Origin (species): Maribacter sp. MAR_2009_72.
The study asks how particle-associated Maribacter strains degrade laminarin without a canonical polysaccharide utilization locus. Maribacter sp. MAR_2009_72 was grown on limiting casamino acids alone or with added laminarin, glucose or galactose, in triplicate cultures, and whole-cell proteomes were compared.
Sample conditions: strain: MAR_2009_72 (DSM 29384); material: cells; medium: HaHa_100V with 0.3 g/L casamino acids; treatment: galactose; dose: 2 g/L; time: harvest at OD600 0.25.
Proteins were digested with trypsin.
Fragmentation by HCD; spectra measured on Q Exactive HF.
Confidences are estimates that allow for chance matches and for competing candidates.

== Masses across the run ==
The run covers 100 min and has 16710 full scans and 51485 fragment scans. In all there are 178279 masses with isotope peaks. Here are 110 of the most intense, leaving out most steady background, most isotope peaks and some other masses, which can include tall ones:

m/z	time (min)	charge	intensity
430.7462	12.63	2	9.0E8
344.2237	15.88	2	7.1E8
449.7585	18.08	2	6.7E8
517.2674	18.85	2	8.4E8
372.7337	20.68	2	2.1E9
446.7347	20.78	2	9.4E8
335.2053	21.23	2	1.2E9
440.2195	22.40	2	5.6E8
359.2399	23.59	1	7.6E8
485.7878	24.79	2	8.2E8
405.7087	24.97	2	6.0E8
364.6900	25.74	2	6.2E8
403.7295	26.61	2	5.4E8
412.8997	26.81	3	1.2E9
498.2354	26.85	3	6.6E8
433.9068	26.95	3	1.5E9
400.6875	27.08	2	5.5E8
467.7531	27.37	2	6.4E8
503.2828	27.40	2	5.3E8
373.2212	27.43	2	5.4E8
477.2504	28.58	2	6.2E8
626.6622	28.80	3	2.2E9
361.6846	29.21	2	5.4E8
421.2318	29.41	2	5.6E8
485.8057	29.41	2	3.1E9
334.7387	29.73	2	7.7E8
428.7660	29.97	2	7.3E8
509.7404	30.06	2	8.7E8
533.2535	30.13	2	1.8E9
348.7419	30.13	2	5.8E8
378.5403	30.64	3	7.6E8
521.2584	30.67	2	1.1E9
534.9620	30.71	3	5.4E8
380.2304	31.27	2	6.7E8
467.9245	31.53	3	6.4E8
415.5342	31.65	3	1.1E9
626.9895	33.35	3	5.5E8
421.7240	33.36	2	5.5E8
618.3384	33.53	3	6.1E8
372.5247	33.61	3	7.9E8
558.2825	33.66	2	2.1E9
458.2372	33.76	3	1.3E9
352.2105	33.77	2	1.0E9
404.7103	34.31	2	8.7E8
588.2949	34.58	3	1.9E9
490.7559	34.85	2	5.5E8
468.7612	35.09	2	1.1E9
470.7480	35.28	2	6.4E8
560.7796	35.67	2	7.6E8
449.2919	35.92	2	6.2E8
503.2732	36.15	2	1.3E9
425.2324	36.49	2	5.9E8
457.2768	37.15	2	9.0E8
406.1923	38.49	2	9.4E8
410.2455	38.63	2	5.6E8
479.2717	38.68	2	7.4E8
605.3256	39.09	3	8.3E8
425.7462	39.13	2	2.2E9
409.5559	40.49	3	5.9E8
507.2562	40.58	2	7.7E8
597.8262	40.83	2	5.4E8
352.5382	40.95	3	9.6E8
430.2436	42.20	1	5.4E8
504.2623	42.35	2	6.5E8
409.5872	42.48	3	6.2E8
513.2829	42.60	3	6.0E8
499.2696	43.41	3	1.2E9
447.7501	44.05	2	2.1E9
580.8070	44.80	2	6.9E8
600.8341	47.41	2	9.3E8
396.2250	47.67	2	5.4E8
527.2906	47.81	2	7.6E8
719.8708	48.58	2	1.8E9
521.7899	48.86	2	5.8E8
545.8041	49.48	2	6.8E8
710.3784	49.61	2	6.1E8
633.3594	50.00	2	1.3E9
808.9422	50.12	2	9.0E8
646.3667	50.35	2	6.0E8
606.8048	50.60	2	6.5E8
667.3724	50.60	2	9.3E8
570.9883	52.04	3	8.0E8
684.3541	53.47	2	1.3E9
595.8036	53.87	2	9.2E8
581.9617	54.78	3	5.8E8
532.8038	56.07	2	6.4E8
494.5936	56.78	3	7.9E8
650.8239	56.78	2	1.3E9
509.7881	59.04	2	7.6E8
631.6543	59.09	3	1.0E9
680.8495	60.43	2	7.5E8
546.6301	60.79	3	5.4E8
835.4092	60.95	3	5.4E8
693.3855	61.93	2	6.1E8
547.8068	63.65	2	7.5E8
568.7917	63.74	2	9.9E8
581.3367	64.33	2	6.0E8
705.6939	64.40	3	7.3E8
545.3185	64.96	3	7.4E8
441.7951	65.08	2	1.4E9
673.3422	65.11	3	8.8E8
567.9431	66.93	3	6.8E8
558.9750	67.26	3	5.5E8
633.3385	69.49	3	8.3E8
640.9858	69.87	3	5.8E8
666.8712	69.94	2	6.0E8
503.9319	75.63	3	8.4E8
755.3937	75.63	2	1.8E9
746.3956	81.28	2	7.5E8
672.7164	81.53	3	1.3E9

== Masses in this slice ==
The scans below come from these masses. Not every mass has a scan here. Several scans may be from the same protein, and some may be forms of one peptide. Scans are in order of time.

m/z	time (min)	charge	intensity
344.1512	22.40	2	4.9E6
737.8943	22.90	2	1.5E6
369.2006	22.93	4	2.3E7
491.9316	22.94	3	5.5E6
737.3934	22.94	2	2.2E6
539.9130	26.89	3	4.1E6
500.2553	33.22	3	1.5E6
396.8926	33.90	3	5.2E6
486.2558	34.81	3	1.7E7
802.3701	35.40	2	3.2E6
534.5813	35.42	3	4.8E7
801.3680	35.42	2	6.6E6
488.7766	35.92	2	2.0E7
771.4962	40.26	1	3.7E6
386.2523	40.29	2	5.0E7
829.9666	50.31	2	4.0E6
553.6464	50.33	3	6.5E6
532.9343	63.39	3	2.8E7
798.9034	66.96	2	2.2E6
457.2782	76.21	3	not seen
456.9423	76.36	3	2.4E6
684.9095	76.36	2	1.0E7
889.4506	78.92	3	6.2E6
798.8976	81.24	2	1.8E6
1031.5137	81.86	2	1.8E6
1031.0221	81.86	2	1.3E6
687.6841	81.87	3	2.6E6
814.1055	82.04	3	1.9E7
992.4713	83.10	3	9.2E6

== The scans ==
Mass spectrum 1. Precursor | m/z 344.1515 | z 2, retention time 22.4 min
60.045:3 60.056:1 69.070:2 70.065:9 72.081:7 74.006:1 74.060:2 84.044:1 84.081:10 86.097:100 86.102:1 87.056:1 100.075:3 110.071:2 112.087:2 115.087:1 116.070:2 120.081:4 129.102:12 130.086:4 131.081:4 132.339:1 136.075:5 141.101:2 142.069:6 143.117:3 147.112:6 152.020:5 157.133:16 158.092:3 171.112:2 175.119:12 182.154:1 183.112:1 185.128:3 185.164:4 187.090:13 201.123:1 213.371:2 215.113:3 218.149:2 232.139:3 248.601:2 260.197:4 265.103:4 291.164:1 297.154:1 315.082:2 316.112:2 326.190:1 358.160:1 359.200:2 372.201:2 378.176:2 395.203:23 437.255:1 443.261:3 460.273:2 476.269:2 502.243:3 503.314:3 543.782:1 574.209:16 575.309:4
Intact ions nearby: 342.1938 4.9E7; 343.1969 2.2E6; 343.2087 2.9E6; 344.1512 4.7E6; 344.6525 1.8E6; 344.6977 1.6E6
Putative peptide: unknown

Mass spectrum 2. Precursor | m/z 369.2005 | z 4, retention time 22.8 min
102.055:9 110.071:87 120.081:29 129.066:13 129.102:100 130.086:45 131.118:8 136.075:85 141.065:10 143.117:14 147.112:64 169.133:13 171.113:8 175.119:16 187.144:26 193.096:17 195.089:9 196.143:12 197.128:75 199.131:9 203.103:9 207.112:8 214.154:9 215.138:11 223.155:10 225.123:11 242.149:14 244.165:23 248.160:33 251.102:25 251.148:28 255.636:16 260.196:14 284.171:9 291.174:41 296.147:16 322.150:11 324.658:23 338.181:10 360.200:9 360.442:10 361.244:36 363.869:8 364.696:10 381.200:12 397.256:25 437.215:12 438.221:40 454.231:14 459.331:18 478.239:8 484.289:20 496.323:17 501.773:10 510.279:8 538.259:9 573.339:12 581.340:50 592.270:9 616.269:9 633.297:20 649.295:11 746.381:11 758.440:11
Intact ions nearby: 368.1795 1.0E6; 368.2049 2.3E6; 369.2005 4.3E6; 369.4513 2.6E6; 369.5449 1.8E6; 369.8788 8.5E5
Putative peptide: QLTEHGLNPSHLK (very high, 99%)
What each peak is:
102.055  immonium E
110.071  immonium H
129.102  y1-18
130.086  y1-17
147.112  y1
199.131  y3^2
214.154  a2
225.123  b2-17
242.149  b2
260.196  y2
291.174  y5^2
296.147  b5-18^2
322.150  PSH internal
324.658  b6-18^2
338.181  SHL internal
364.696  precursor-18^4
381.200  b7-18^2
397.256  y3
437.215  EHGL internal
438.221  b8-18^2
454.231  b4-18
484.289  y4
501.773  y9^2
581.340  y5
592.270  b5-17
649.295  b6-17

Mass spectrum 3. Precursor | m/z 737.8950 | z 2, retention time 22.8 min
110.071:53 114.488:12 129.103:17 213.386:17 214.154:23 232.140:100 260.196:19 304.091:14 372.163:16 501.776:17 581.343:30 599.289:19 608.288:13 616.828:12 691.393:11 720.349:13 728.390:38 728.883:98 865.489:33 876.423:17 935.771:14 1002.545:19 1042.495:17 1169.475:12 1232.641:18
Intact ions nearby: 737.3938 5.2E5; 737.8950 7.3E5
Putative peptide: QLTEHGLNPSHLK with an M+1 precursor (high, 90%)
What each peak is:
110.071  immonium H
129.103  y1-18
214.154  a2
260.196  y2
501.776  y9^2
581.343  y5
599.289  b11-17^2
616.828  y11^2
728.390  precursor-18^2
728.883  precursor-17^2
865.489  y8
876.423  b8-17
1002.545  y9
1232.641  y11

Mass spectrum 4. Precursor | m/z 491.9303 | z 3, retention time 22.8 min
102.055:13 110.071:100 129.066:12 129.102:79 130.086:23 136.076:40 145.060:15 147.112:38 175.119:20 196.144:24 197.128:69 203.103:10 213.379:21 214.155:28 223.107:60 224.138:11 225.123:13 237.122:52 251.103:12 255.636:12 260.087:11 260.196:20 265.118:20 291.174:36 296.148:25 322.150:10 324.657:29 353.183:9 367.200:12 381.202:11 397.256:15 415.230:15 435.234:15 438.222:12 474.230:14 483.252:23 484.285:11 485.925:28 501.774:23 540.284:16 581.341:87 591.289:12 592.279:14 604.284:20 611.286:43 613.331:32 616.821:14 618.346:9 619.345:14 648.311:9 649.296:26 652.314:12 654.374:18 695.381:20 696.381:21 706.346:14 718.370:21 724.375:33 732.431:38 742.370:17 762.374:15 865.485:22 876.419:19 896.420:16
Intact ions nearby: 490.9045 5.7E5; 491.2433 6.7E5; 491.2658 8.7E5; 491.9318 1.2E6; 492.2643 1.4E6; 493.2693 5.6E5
Same neutral mass as scan 2, at another charge and at about the same time. Recurring here: that scan's y1, y2, y3, y4, y5, y5^2 and y9^2.
Putative peptide: QLTEHGLNPSHLK (very high, 99%)
What each peak is:
102.055  immonium E
110.071  immonium H
129.102  y1-18
130.086  y1-17
147.112  y1
214.155  a2
224.138  b2-18
225.123  b2-17
260.196  y2
291.174  y5^2
296.148  b5-18^2
322.150  PSH internal
324.657  b6-18^2
381.202  b7-18^2
397.256  y3
435.234  PSHL internal
438.222  b8-18^2
484.285  y4
485.925  precursor-18^3
501.774  y9^2
581.341  y5
591.289  b5-18
616.821  y11^2
648.311  b6-18
649.296  b6-17
695.381  y6
762.374  b7-17
865.485  y8
876.419  b8-17

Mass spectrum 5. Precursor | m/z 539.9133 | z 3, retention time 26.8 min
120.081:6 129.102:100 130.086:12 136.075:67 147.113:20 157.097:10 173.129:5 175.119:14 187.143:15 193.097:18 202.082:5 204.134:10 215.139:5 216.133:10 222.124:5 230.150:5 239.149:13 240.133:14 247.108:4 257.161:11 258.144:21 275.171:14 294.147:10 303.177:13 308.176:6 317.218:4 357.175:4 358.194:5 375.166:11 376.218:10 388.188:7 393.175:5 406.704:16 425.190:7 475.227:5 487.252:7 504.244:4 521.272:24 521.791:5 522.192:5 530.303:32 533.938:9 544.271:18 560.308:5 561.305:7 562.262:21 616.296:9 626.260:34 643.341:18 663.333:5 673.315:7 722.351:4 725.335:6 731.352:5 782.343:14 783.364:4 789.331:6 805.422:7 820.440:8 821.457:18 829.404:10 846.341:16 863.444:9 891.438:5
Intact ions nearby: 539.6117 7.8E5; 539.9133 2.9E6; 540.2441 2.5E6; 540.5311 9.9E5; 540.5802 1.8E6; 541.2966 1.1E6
Putative peptide: GVSKGDVEGYSNMM(+15.99)K (high, 90%); else GVSKGDVEGYSNM(+15.99)MK (very low, 10%)
What each peak is (top candidate):
129.102  a2
130.086  y1-17
136.075  immonium Y
147.113  y1
157.097  b2
202.082  SN internal
216.133  a3
230.150  y2-64
294.147  y2
425.190  y3
544.271  b6
562.262  y5-64
626.260  y5
643.341  b7
782.343  y7-64
789.331  y6
829.404  b9
846.341  y7

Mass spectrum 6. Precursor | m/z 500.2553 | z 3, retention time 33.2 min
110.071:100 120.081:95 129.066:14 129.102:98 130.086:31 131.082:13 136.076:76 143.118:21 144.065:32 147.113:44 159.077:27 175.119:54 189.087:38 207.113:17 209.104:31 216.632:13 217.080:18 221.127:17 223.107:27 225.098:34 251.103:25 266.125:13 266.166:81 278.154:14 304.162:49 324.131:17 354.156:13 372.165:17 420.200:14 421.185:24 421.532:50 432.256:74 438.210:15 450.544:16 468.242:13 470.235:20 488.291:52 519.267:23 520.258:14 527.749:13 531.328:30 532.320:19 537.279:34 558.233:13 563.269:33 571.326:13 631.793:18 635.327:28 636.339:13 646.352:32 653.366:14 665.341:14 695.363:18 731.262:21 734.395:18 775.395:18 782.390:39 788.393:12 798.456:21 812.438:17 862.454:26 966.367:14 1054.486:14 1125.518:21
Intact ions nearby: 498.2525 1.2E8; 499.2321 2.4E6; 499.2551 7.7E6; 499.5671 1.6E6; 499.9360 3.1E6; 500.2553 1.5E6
Putative peptide: unknown
Seems to contain ions of: QHTAVVGAVM(+15.99)PLMK [z=3] - y1 147.113, b2 266.125, y2 278.154, b4 438.210, y4 488.291, b5 537.279, y5 635.327, y6 734.395, y8 862.454

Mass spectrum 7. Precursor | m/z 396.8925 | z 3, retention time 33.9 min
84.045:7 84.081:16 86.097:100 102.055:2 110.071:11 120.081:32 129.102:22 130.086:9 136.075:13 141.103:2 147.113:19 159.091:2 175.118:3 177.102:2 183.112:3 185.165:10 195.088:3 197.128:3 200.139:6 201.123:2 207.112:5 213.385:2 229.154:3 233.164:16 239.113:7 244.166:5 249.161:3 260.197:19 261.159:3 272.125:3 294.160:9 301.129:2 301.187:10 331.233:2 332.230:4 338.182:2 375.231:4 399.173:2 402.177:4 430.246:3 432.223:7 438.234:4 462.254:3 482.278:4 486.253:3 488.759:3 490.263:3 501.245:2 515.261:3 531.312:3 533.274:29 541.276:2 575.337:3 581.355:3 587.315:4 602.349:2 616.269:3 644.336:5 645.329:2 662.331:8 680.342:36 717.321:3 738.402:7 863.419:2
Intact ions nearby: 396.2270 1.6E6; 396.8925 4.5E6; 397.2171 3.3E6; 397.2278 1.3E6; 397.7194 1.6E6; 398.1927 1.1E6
Putative peptide: LVTHYISDIK (very high, 99%)
What each peak is:
84.081  immonium K-17
86.097  immonium L/I
110.071  immonium H
129.102  y1-18
130.086  y1-17
136.075  immonium Y
147.113  y1
185.165  a2
260.197  y2
338.182  VTH internal
402.177  THY internal
438.234  y7^2
462.254  y4
488.759  y8^2
501.245  VTHY internal
515.261  THYI internal
575.337  y5
738.402  y6

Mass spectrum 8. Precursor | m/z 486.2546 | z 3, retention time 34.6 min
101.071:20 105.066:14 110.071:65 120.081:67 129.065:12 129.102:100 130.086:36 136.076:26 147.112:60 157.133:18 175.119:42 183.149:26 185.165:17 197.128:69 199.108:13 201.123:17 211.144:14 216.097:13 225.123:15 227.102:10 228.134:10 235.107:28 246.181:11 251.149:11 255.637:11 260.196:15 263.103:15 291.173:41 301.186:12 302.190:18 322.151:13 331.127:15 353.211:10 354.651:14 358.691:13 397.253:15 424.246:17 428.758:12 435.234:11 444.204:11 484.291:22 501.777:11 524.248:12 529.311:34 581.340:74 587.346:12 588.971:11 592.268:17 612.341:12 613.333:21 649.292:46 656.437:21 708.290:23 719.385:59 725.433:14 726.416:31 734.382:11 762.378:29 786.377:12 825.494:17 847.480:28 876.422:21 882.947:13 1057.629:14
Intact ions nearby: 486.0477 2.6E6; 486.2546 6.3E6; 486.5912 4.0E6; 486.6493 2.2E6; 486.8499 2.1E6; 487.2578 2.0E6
Relative to scan 4, this peptide measures about 17.03 Da lighter. The peaks in common include scan 4's y1, y2, y3, y4, y5, y5^2 and y9^2.
Putative peptide: (-17.03)-QLTEHGLNPSHLK (very high, 99%)
What each peak is:
101.071  immonium Q
110.071  immonium H
129.102  y1-18
130.086  y1-17
147.112  y1
197.128  a2
225.123  b2
260.196  y2
291.173  y5^2
322.151  PSH internal
397.253  y3
424.246  y8-18^2
435.234  PSHL internal
484.291  y4
501.777  y9^2
581.340  y5
592.268  b5
649.292  b6
734.382  a7
762.378  b7
847.480  y8-18
876.422  b8

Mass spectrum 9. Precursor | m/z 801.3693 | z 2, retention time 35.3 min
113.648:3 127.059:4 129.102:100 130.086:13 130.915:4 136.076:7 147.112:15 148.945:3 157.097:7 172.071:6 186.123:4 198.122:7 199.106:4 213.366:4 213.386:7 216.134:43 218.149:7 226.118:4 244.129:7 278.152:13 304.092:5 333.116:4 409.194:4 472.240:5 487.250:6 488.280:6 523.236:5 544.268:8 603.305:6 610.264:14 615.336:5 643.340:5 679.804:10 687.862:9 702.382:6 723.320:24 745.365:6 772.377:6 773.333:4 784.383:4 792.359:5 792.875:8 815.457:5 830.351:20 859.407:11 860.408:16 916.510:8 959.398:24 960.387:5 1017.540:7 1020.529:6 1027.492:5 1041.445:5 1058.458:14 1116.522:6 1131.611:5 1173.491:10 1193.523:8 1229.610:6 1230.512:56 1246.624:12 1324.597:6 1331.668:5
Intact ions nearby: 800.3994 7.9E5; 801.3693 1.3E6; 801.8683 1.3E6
Compared with scan 5, this peptide measures about 15.99 Da lighter. Recurring here: that scan's b2, b6, b7 and y1. Moved by the same mass: that scan's y2 to 278.152, y3 to 409.194, y5 to 610.264, y6 to 773.333, y7 to 830.351.
Putative peptide: GVSKGDVEGYSNMMK (very high, 99%)
What each peak is:
129.102  a2
130.086  y1-17
136.076  immonium Y
147.112  y1
157.097  b2
186.123  KG internal
216.134  a3
226.118  b3-18
244.129  b3
278.152  y2
409.194  y3
523.236  y4
544.268  b6
610.264  y5
643.340  b7
679.804  y12^2
723.320  y13^2
772.377  b8
773.333  y6
792.359  precursor-18^2
830.351  y7
959.398  y8
1041.445  y9-17
1058.458  y9
1173.491  y10
1193.523  b12
1230.512  y11
1324.597  b13

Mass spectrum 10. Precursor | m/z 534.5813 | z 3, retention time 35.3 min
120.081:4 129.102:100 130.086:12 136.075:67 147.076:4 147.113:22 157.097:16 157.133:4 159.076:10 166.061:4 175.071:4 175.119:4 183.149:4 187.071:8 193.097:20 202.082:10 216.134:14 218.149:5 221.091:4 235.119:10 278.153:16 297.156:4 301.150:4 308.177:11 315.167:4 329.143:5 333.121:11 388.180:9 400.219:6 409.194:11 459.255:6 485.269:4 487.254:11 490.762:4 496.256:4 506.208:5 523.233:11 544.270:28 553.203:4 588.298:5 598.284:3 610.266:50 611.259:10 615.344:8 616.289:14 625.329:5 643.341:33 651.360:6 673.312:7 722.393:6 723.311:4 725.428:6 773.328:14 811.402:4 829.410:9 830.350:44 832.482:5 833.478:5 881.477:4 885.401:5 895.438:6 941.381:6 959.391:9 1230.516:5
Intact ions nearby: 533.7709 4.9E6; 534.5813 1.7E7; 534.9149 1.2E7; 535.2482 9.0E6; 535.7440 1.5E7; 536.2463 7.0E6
The same neutral mass as scan 9, at another charge and at about the same time. The peaks in common include that scan's y3, y4, y5, y6, y7, y8, y11 and y13^2.
Putative peptide: GVSKGDVEGYSNMMK (very high, 99%)
What each peak is:
129.102  a2
130.086  y1-17
136.075  immonium Y
147.113  y1
157.097  b2
159.076  EG-28 internal
187.071  EG internal
193.097  GY-28 internal
202.082  SN internal
216.134  a3
221.091  GY internal
278.153  y2
301.150  KGD internal
333.121  SNM internal
388.180  SKGD internal
400.219  KGDV internal
409.194  y3
506.208  y4-17
523.233  y4
544.270  b6
610.266  y5
615.344  a7
625.329  b7-18
643.341  b7
723.311  y13^2
773.328  y6
811.402  b9-18
829.410  b9
830.350  y7
941.381  y8-18
959.391  y8
1230.516  y11

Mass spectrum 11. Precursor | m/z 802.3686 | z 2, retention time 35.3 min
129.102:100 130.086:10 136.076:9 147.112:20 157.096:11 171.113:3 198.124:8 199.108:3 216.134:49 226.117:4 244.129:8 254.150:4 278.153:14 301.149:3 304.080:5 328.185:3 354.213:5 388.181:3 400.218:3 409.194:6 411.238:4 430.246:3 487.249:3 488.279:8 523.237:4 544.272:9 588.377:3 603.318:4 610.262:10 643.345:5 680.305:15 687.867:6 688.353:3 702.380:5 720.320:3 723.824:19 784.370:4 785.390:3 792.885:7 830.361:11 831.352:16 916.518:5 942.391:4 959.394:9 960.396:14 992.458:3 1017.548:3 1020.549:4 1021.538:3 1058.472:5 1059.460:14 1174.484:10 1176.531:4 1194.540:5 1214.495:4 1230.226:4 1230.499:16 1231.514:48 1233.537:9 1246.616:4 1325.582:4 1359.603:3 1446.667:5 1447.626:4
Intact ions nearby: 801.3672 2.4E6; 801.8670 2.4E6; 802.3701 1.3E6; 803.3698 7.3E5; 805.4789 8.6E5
Putative peptide: GVSKGDVEGYSN(+0.98)MMK with an M+1 precursor (moderate, 65%); else GVSKGDVEGYSNMMK with an M+2 precursor (very low, 25%)
What each peak is (top candidate):
129.102  a2
130.086  y1-17
136.076  immonium Y
147.112  y1
157.096  b2
216.134  a3
226.117  b3-18
244.129  b3
278.153  y2
354.213  b4-18
409.194  y3
411.238  b5-18
544.272  b6
643.345  b7
680.305  y12^2
723.824  y13^2
831.352  y7
942.391  y8-18
960.396  y8
992.458  b10
1059.460  y9
1174.484  y10
1176.531  b12-18
1194.540  b12
1214.495  y11-17
1231.514  y11
1325.582  b13
1359.603  y12

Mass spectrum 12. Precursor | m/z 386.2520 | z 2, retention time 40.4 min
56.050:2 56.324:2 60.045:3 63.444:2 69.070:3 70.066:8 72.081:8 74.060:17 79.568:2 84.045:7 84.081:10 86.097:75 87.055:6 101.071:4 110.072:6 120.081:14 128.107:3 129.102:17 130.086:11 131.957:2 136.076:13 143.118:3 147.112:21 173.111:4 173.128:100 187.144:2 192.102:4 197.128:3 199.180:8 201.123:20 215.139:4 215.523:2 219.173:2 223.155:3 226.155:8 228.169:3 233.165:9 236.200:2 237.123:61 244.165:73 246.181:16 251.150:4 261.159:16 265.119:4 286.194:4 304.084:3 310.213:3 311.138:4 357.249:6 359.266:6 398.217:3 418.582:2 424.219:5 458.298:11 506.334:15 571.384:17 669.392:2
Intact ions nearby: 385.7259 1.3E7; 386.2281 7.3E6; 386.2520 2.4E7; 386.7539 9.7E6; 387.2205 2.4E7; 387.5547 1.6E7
Putative peptide: SLITIPK (very high, 99%)
What each peak is:
60.045  a1
70.066  immonium P
74.060  immonium T
84.081  immonium K-17
86.097  immonium L/I
129.102  y1-18
130.086  y1-17
147.112  y1
173.128  a2
187.144  IT-28 internal
197.128  IT-18 internal
201.123  b2
215.139  IT internal
226.155  y2-18
244.165  y2
286.194  y5^2
357.249  y3
458.298  y4
571.384  y5

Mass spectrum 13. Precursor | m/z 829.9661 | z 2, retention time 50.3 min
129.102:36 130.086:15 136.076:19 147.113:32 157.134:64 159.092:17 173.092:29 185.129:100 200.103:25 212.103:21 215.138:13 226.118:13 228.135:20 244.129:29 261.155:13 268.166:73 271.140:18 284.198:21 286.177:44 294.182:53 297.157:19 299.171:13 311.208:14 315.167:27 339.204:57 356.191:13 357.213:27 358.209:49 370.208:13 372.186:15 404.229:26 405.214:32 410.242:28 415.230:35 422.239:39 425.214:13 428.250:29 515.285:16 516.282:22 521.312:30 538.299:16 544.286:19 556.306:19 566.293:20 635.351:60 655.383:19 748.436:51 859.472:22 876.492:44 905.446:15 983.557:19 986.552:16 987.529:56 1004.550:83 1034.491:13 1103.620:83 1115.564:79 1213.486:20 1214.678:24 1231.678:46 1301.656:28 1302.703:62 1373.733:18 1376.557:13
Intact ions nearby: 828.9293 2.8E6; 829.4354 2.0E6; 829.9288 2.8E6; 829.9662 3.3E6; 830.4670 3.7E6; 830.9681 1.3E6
Putative peptide: ALTAAQVQQLNVQFK (very high, 99%)
What each peak is:
129.102  y1-18
130.086  y1-17
147.113  y1
157.134  a2
173.092  TA internal
185.129  b2
200.103  AQ internal
215.138  LT internal
226.118  TAA-18 internal
228.135  QV internal
244.129  TAA internal
268.166  b3-18
271.140  AAQ internal
286.177  b3
294.182  y2
299.171  AQV internal
339.204  b4-18
356.191  QVQ internal
357.213  b4
370.208  QQL internal
372.186  TAAQ internal
404.229  y3-18
405.214  y3-17
410.242  b5-18
422.239  y3
428.250  b5
521.312  y4
538.299  b6-18
556.306  b6
635.351  y5
655.383  b7
748.436  y6
859.472  y7-17
876.492  y7
987.529  y8-17
1004.550  y8
1103.620  y9
1231.678  y10

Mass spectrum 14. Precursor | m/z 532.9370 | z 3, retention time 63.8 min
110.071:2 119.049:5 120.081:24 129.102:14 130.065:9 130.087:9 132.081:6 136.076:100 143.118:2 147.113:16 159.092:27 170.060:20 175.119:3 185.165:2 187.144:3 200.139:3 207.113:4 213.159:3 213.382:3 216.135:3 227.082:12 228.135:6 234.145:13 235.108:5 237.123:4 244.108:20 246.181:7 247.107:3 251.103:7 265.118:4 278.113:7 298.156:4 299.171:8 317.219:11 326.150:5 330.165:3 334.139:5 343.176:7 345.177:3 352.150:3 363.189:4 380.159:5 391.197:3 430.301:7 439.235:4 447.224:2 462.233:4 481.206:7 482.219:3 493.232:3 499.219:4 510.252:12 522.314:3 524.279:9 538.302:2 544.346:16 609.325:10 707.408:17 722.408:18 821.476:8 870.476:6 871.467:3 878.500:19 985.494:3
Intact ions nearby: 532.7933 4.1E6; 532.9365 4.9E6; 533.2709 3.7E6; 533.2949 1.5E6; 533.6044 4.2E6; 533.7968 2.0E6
Putative peptide: FSYTLDYYNIAVK (very high, 99%)
What each peak is:
120.081  immonium F
129.102  y1-18
130.087  y1-17
136.076  immonium Y
147.113  y1
200.139  NI-28 internal
207.113  a2
228.135  NI internal
235.108  b2
237.123  YT-28 internal
246.181  y2
247.107  YT-18 internal
251.103  SY internal
265.118  YT internal
278.113  YN internal
299.171  NIA internal
317.219  y3
330.165  TLD internal
334.139  SYT-18 internal
352.150  SYT internal
380.159  b3-18
391.197  YNI internal
430.301  y4
462.233  YNIA internal
481.206  b4-18
493.232  YTLD internal
499.219  b4
544.346  y5
707.408  y6
870.476  y7
985.494  y8

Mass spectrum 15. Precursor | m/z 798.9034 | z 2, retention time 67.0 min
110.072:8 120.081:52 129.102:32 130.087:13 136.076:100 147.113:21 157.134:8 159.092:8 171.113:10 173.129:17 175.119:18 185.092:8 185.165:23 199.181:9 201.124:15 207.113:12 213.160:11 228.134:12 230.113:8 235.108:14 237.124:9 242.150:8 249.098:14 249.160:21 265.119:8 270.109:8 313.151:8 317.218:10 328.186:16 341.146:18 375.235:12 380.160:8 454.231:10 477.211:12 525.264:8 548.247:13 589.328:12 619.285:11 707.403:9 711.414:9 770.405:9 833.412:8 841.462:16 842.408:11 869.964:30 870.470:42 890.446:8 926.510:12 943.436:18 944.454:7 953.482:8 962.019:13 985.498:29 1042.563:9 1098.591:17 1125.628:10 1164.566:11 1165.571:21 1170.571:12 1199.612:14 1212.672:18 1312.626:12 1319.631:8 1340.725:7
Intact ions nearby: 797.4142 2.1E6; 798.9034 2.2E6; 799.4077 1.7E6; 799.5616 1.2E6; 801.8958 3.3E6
The same neutral mass as scan 14, at another charge, but 3 min later. Recurring here: scan 14's b2, y1, y3, y6, y7 and y8.
Putative peptide: FSYTLDYYNIAVK (very high, 99%)
What each peak is:
120.081  immonium F
129.102  y1-18
130.087  y1-17
136.076  immonium Y
147.113  y1
207.113  a2
235.108  b2
317.218  y3
380.160  b3-18
707.403  y6
870.470  y7
985.498  y8
1098.591  y9

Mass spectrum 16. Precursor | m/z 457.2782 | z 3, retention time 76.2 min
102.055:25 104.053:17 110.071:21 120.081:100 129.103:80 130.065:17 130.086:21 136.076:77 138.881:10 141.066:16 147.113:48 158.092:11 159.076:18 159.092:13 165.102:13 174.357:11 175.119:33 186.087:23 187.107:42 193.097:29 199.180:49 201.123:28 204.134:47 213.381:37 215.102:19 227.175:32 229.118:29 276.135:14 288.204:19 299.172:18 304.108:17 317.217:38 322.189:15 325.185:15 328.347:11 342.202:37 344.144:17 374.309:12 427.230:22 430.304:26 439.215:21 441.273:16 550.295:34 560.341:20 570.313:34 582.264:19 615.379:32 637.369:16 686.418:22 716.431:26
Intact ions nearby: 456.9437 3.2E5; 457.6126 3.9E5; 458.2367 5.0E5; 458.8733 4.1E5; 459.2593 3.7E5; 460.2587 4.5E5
Putative peptide: LIDVEIANAILGK with an M+1 precursor (very high, 99%)
What each peak is:
102.055  immonium E
129.103  y1-18
130.086  y1-17
147.113  y1
187.107  y2-17
199.180  a2
204.134  y2
227.175  b2
299.172  IAN internal
317.217  y3
342.202  b3
344.144  DVE internal
430.304  y4
441.273  b4
570.313  b5
615.379  y6
686.418  y7

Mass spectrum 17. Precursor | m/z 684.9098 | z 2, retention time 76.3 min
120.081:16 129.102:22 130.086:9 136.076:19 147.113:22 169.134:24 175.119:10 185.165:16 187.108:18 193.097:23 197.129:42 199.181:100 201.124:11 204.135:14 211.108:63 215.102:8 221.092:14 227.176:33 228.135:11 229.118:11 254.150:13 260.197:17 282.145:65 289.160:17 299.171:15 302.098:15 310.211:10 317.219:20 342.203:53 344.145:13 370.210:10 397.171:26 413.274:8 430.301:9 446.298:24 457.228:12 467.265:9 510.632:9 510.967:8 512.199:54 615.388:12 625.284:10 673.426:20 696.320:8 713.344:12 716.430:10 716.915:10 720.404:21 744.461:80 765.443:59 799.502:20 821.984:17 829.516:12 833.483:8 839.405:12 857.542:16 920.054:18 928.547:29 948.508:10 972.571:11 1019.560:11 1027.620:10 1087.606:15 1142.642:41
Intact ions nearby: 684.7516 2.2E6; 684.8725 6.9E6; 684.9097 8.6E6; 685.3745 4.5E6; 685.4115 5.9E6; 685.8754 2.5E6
Putative peptide: LIDVEIANAILGK (very high, 99%)
What each peak is:
129.102  y1-18
130.086  y1-17
147.113  y1
187.108  y2-17
199.181  a2
204.135  y2
227.176  b2
299.171  IAN internal
317.219  y3
342.203  b3
344.145  DVE internal
370.210  IANA internal
413.274  y4-17
430.301  y4
457.228  IDVE internal
615.388  y6
799.502  y8
928.547  y9
1027.620  y10
1142.642  y11

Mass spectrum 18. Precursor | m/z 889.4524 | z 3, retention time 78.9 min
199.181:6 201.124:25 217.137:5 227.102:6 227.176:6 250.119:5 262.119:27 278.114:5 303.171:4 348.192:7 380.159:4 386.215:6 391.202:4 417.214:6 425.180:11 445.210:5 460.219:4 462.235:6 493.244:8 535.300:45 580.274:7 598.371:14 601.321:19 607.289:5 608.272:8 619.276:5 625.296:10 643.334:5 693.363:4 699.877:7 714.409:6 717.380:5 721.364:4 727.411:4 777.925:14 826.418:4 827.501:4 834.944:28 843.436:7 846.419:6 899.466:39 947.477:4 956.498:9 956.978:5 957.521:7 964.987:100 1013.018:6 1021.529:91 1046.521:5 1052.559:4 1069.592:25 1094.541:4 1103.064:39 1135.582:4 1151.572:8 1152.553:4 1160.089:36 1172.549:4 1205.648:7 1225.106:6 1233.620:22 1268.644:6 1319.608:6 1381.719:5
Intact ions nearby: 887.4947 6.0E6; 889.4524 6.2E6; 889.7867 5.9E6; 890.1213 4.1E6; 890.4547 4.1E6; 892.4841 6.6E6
Putative peptide: SLFNYLMENGVITDWREPNVIR (very high, 99%)
What each peak is:
201.124  b2
227.102  EP internal
250.119  NY-28 internal
262.119  FN internal
278.114  NY internal
348.192  b3
425.180  FNY internal
445.210  b4-17
462.235  b4
535.300  y8^2
598.371  y5
607.289  b5-18
608.272  b5-17
625.296  b5
643.334  y10^2
699.877  y11^2
727.411  y6
777.925  y13^2
834.944  y14^2
899.466  y15^2
964.987  y16^2
1013.018  y17-17^2
1021.529  y17^2
1052.559  y8-17
1069.592  y8
1094.541  y18-17^2
1103.064  y18^2
1151.572  y19-17^2
1160.089  y19^2
1225.106  y20-17^2
1233.620  y20^2
1268.644  y10-17
1381.719  y11-17

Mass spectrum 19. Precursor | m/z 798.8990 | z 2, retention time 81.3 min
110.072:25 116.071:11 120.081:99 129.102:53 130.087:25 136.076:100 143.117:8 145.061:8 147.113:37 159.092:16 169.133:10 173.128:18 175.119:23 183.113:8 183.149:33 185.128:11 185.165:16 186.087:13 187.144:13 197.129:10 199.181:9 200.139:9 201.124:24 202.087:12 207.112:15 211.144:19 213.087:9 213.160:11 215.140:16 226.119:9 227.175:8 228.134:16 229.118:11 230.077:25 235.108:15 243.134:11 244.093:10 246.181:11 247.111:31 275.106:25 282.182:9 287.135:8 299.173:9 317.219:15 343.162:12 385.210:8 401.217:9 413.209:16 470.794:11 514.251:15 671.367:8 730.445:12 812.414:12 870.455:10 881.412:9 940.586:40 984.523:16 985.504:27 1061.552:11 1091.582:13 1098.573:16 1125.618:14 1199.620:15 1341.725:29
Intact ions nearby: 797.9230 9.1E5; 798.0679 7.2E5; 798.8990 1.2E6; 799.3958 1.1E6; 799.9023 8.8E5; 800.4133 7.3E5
Same neutral mass as scan 14, in a different charge state, but 18 min later. Recurring here: that scan's b2, y1, y2, y3 and y8.
Putative peptide: FSYTLDYYNIAVK (very high, 99%)
What each peak is:
120.081  immonium F
129.102  y1-18
130.087  y1-17
136.076  immonium Y
147.113  y1
207.112  a2
235.108  b2
246.181  y2
299.173  NIA internal
317.219  y3
870.455  y7
985.504  y8
1098.573  y9
1199.620  y10

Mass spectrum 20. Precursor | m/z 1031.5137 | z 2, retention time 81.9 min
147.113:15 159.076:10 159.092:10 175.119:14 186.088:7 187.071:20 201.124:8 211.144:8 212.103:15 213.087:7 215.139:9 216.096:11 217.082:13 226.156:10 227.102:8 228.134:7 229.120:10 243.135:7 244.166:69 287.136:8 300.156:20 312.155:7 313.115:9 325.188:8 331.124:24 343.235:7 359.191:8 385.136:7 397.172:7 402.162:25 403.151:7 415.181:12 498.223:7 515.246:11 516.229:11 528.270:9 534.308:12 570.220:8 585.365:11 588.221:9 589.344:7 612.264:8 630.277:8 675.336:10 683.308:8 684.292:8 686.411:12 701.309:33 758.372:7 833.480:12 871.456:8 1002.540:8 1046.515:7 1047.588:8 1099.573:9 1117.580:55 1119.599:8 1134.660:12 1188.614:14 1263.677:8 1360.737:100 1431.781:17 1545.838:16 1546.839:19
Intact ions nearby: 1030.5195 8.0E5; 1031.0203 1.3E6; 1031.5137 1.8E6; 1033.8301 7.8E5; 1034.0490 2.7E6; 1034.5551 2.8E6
Putative peptide: DAIDTNAPESTLFTLLDPK with an M+1 precursor (high, 90%)
What each peak is:
147.113  y1
159.076  a2
186.088  NA internal
187.071  b2
201.124  ID-28 internal
213.087  DP internal
215.139  TL internal
216.096  TN internal
217.082  DT internal
226.156  y2-18
227.102  PE internal
229.120  ID internal
244.166  y2
287.136  TNA internal
300.156  b3
313.115  DTN-18 internal
331.124  DTN internal
359.191  y3
397.172  b4-18
402.162  DTNA internal
415.181  b4
498.223  b5-18
516.229  b5
528.270  PESTL internal
585.365  y5
612.264  b6-18
630.277  b6
675.336  PESTLF internal
683.308  b7-18
684.292  b7-17
686.411  y6
701.309  b7
833.480  y7
1047.588  y9
1134.660  y10
1263.677  y11
1360.737  y12
1431.781  y13
1545.838  y14
1546.839  y14 isotope

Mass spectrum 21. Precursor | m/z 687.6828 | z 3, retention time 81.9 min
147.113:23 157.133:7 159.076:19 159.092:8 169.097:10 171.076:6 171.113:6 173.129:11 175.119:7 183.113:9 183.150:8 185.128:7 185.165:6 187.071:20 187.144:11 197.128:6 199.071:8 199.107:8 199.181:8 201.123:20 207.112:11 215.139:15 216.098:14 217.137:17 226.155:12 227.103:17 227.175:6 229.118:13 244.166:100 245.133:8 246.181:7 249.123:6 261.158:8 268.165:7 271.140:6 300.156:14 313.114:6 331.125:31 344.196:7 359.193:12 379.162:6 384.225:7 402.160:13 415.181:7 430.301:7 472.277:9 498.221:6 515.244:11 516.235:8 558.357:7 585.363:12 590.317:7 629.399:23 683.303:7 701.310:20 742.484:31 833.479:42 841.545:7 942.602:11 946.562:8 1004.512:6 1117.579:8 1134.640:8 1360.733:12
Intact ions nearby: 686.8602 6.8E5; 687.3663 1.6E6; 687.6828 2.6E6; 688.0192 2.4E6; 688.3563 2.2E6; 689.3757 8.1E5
Putative peptide: DAIDTNAPESTLFTLLDPK (very high, 99%)
What each peak is:
147.113  y1
157.133  AI-28 internal
159.076  a2
169.097  AP internal
185.128  AI internal
187.071  b2
187.144  TL-28 internal
197.128  TL-18 internal
199.107  PE-28 internal
199.181  LL-28 internal
201.123  ID-28 internal
215.139  TL internal
226.155  y2-18
227.103  PE internal
227.175  LL internal
229.118  ID internal
244.166  y2
249.123  FT internal
261.158  LF internal
300.156  b3
359.193  y3
402.160  DTNA internal
415.181  b4
472.277  y4
498.221  b5-18
516.235  b5
585.363  y5
683.303  b7-18
701.310  b7
833.479  y7
946.562  y8
1134.640  y10
1360.733  y12
Probably mixed in: TNDLAGDGTTTATVLAQAIVK [z=3] - b2 216.098, y2 246.181, b3 331.125, y4 430.301, b5 515.244, y6 629.399, y7 742.484, y9 942.602

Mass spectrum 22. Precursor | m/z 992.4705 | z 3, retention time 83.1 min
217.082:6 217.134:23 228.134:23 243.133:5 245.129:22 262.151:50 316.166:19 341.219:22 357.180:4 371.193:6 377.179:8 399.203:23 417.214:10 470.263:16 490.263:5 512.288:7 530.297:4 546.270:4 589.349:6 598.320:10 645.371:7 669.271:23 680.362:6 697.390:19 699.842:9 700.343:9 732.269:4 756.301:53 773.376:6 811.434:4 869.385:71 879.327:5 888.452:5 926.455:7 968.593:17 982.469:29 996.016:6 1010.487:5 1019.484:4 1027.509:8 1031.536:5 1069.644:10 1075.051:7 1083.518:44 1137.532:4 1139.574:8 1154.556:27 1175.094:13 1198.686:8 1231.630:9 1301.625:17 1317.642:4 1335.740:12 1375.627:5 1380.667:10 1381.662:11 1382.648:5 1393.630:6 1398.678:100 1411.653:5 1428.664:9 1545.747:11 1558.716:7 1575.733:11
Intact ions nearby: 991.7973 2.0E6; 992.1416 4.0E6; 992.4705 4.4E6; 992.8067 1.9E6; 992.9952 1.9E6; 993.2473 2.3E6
Putative peptide: none found
Seems to contain ions of: AGVELAFESMTESGIIGESAYYESLHETPLIANTIAR [z=4] - b3 228.134, b4 357.180, b5 470.263, y6 645.371, y9 968.593, y11 1198.686, y12 1335.740

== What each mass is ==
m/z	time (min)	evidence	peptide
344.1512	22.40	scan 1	not assigned
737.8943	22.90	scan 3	QLTEHGLNPSHLK with an M+1 precursor
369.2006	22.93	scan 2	QLTEHGLNPSHLK
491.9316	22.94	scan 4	QLTEHGLNPSHLK
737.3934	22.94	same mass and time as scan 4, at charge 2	QLTEHGLNPSHLK
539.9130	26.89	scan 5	GVSKGDVEGYSNMM(+15.99)K (site uncertain)
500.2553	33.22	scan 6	not assigned
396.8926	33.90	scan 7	LVTHYISDIK
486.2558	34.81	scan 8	(-17.03)-QLTEHGLNPSHLK
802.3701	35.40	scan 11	GVSKGDVEGYSN(+0.98)MMK with an M+1 precursor (uncertain)
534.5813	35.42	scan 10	GVSKGDVEGYSNMMK
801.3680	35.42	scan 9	GVSKGDVEGYSNMMK
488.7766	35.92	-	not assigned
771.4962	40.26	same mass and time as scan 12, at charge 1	SLITIPK
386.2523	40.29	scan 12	SLITIPK
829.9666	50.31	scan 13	ALTAAQVQQLNVQFK
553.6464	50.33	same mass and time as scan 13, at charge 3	ALTAAQVQQLNVQFK
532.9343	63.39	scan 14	FSYTLDYYNIAVK
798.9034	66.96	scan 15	FSYTLDYYNIAVK
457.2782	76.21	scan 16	LIDVEIANAILGK with an M+1 precursor
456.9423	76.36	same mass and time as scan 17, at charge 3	LIDVEIANAILGK
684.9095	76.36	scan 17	LIDVEIANAILGK
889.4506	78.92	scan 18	SLFNYLMENGVITDWREPNVIR
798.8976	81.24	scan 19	FSYTLDYYNIAVK
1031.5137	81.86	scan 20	DAIDTNAPESTLFTLLDPK with an M+1 precursor
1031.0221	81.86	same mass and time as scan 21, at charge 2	DAIDTNAPESTLFTLLDPK
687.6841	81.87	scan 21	DAIDTNAPESTLFTLLDPK
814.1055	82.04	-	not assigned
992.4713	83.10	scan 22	not assigned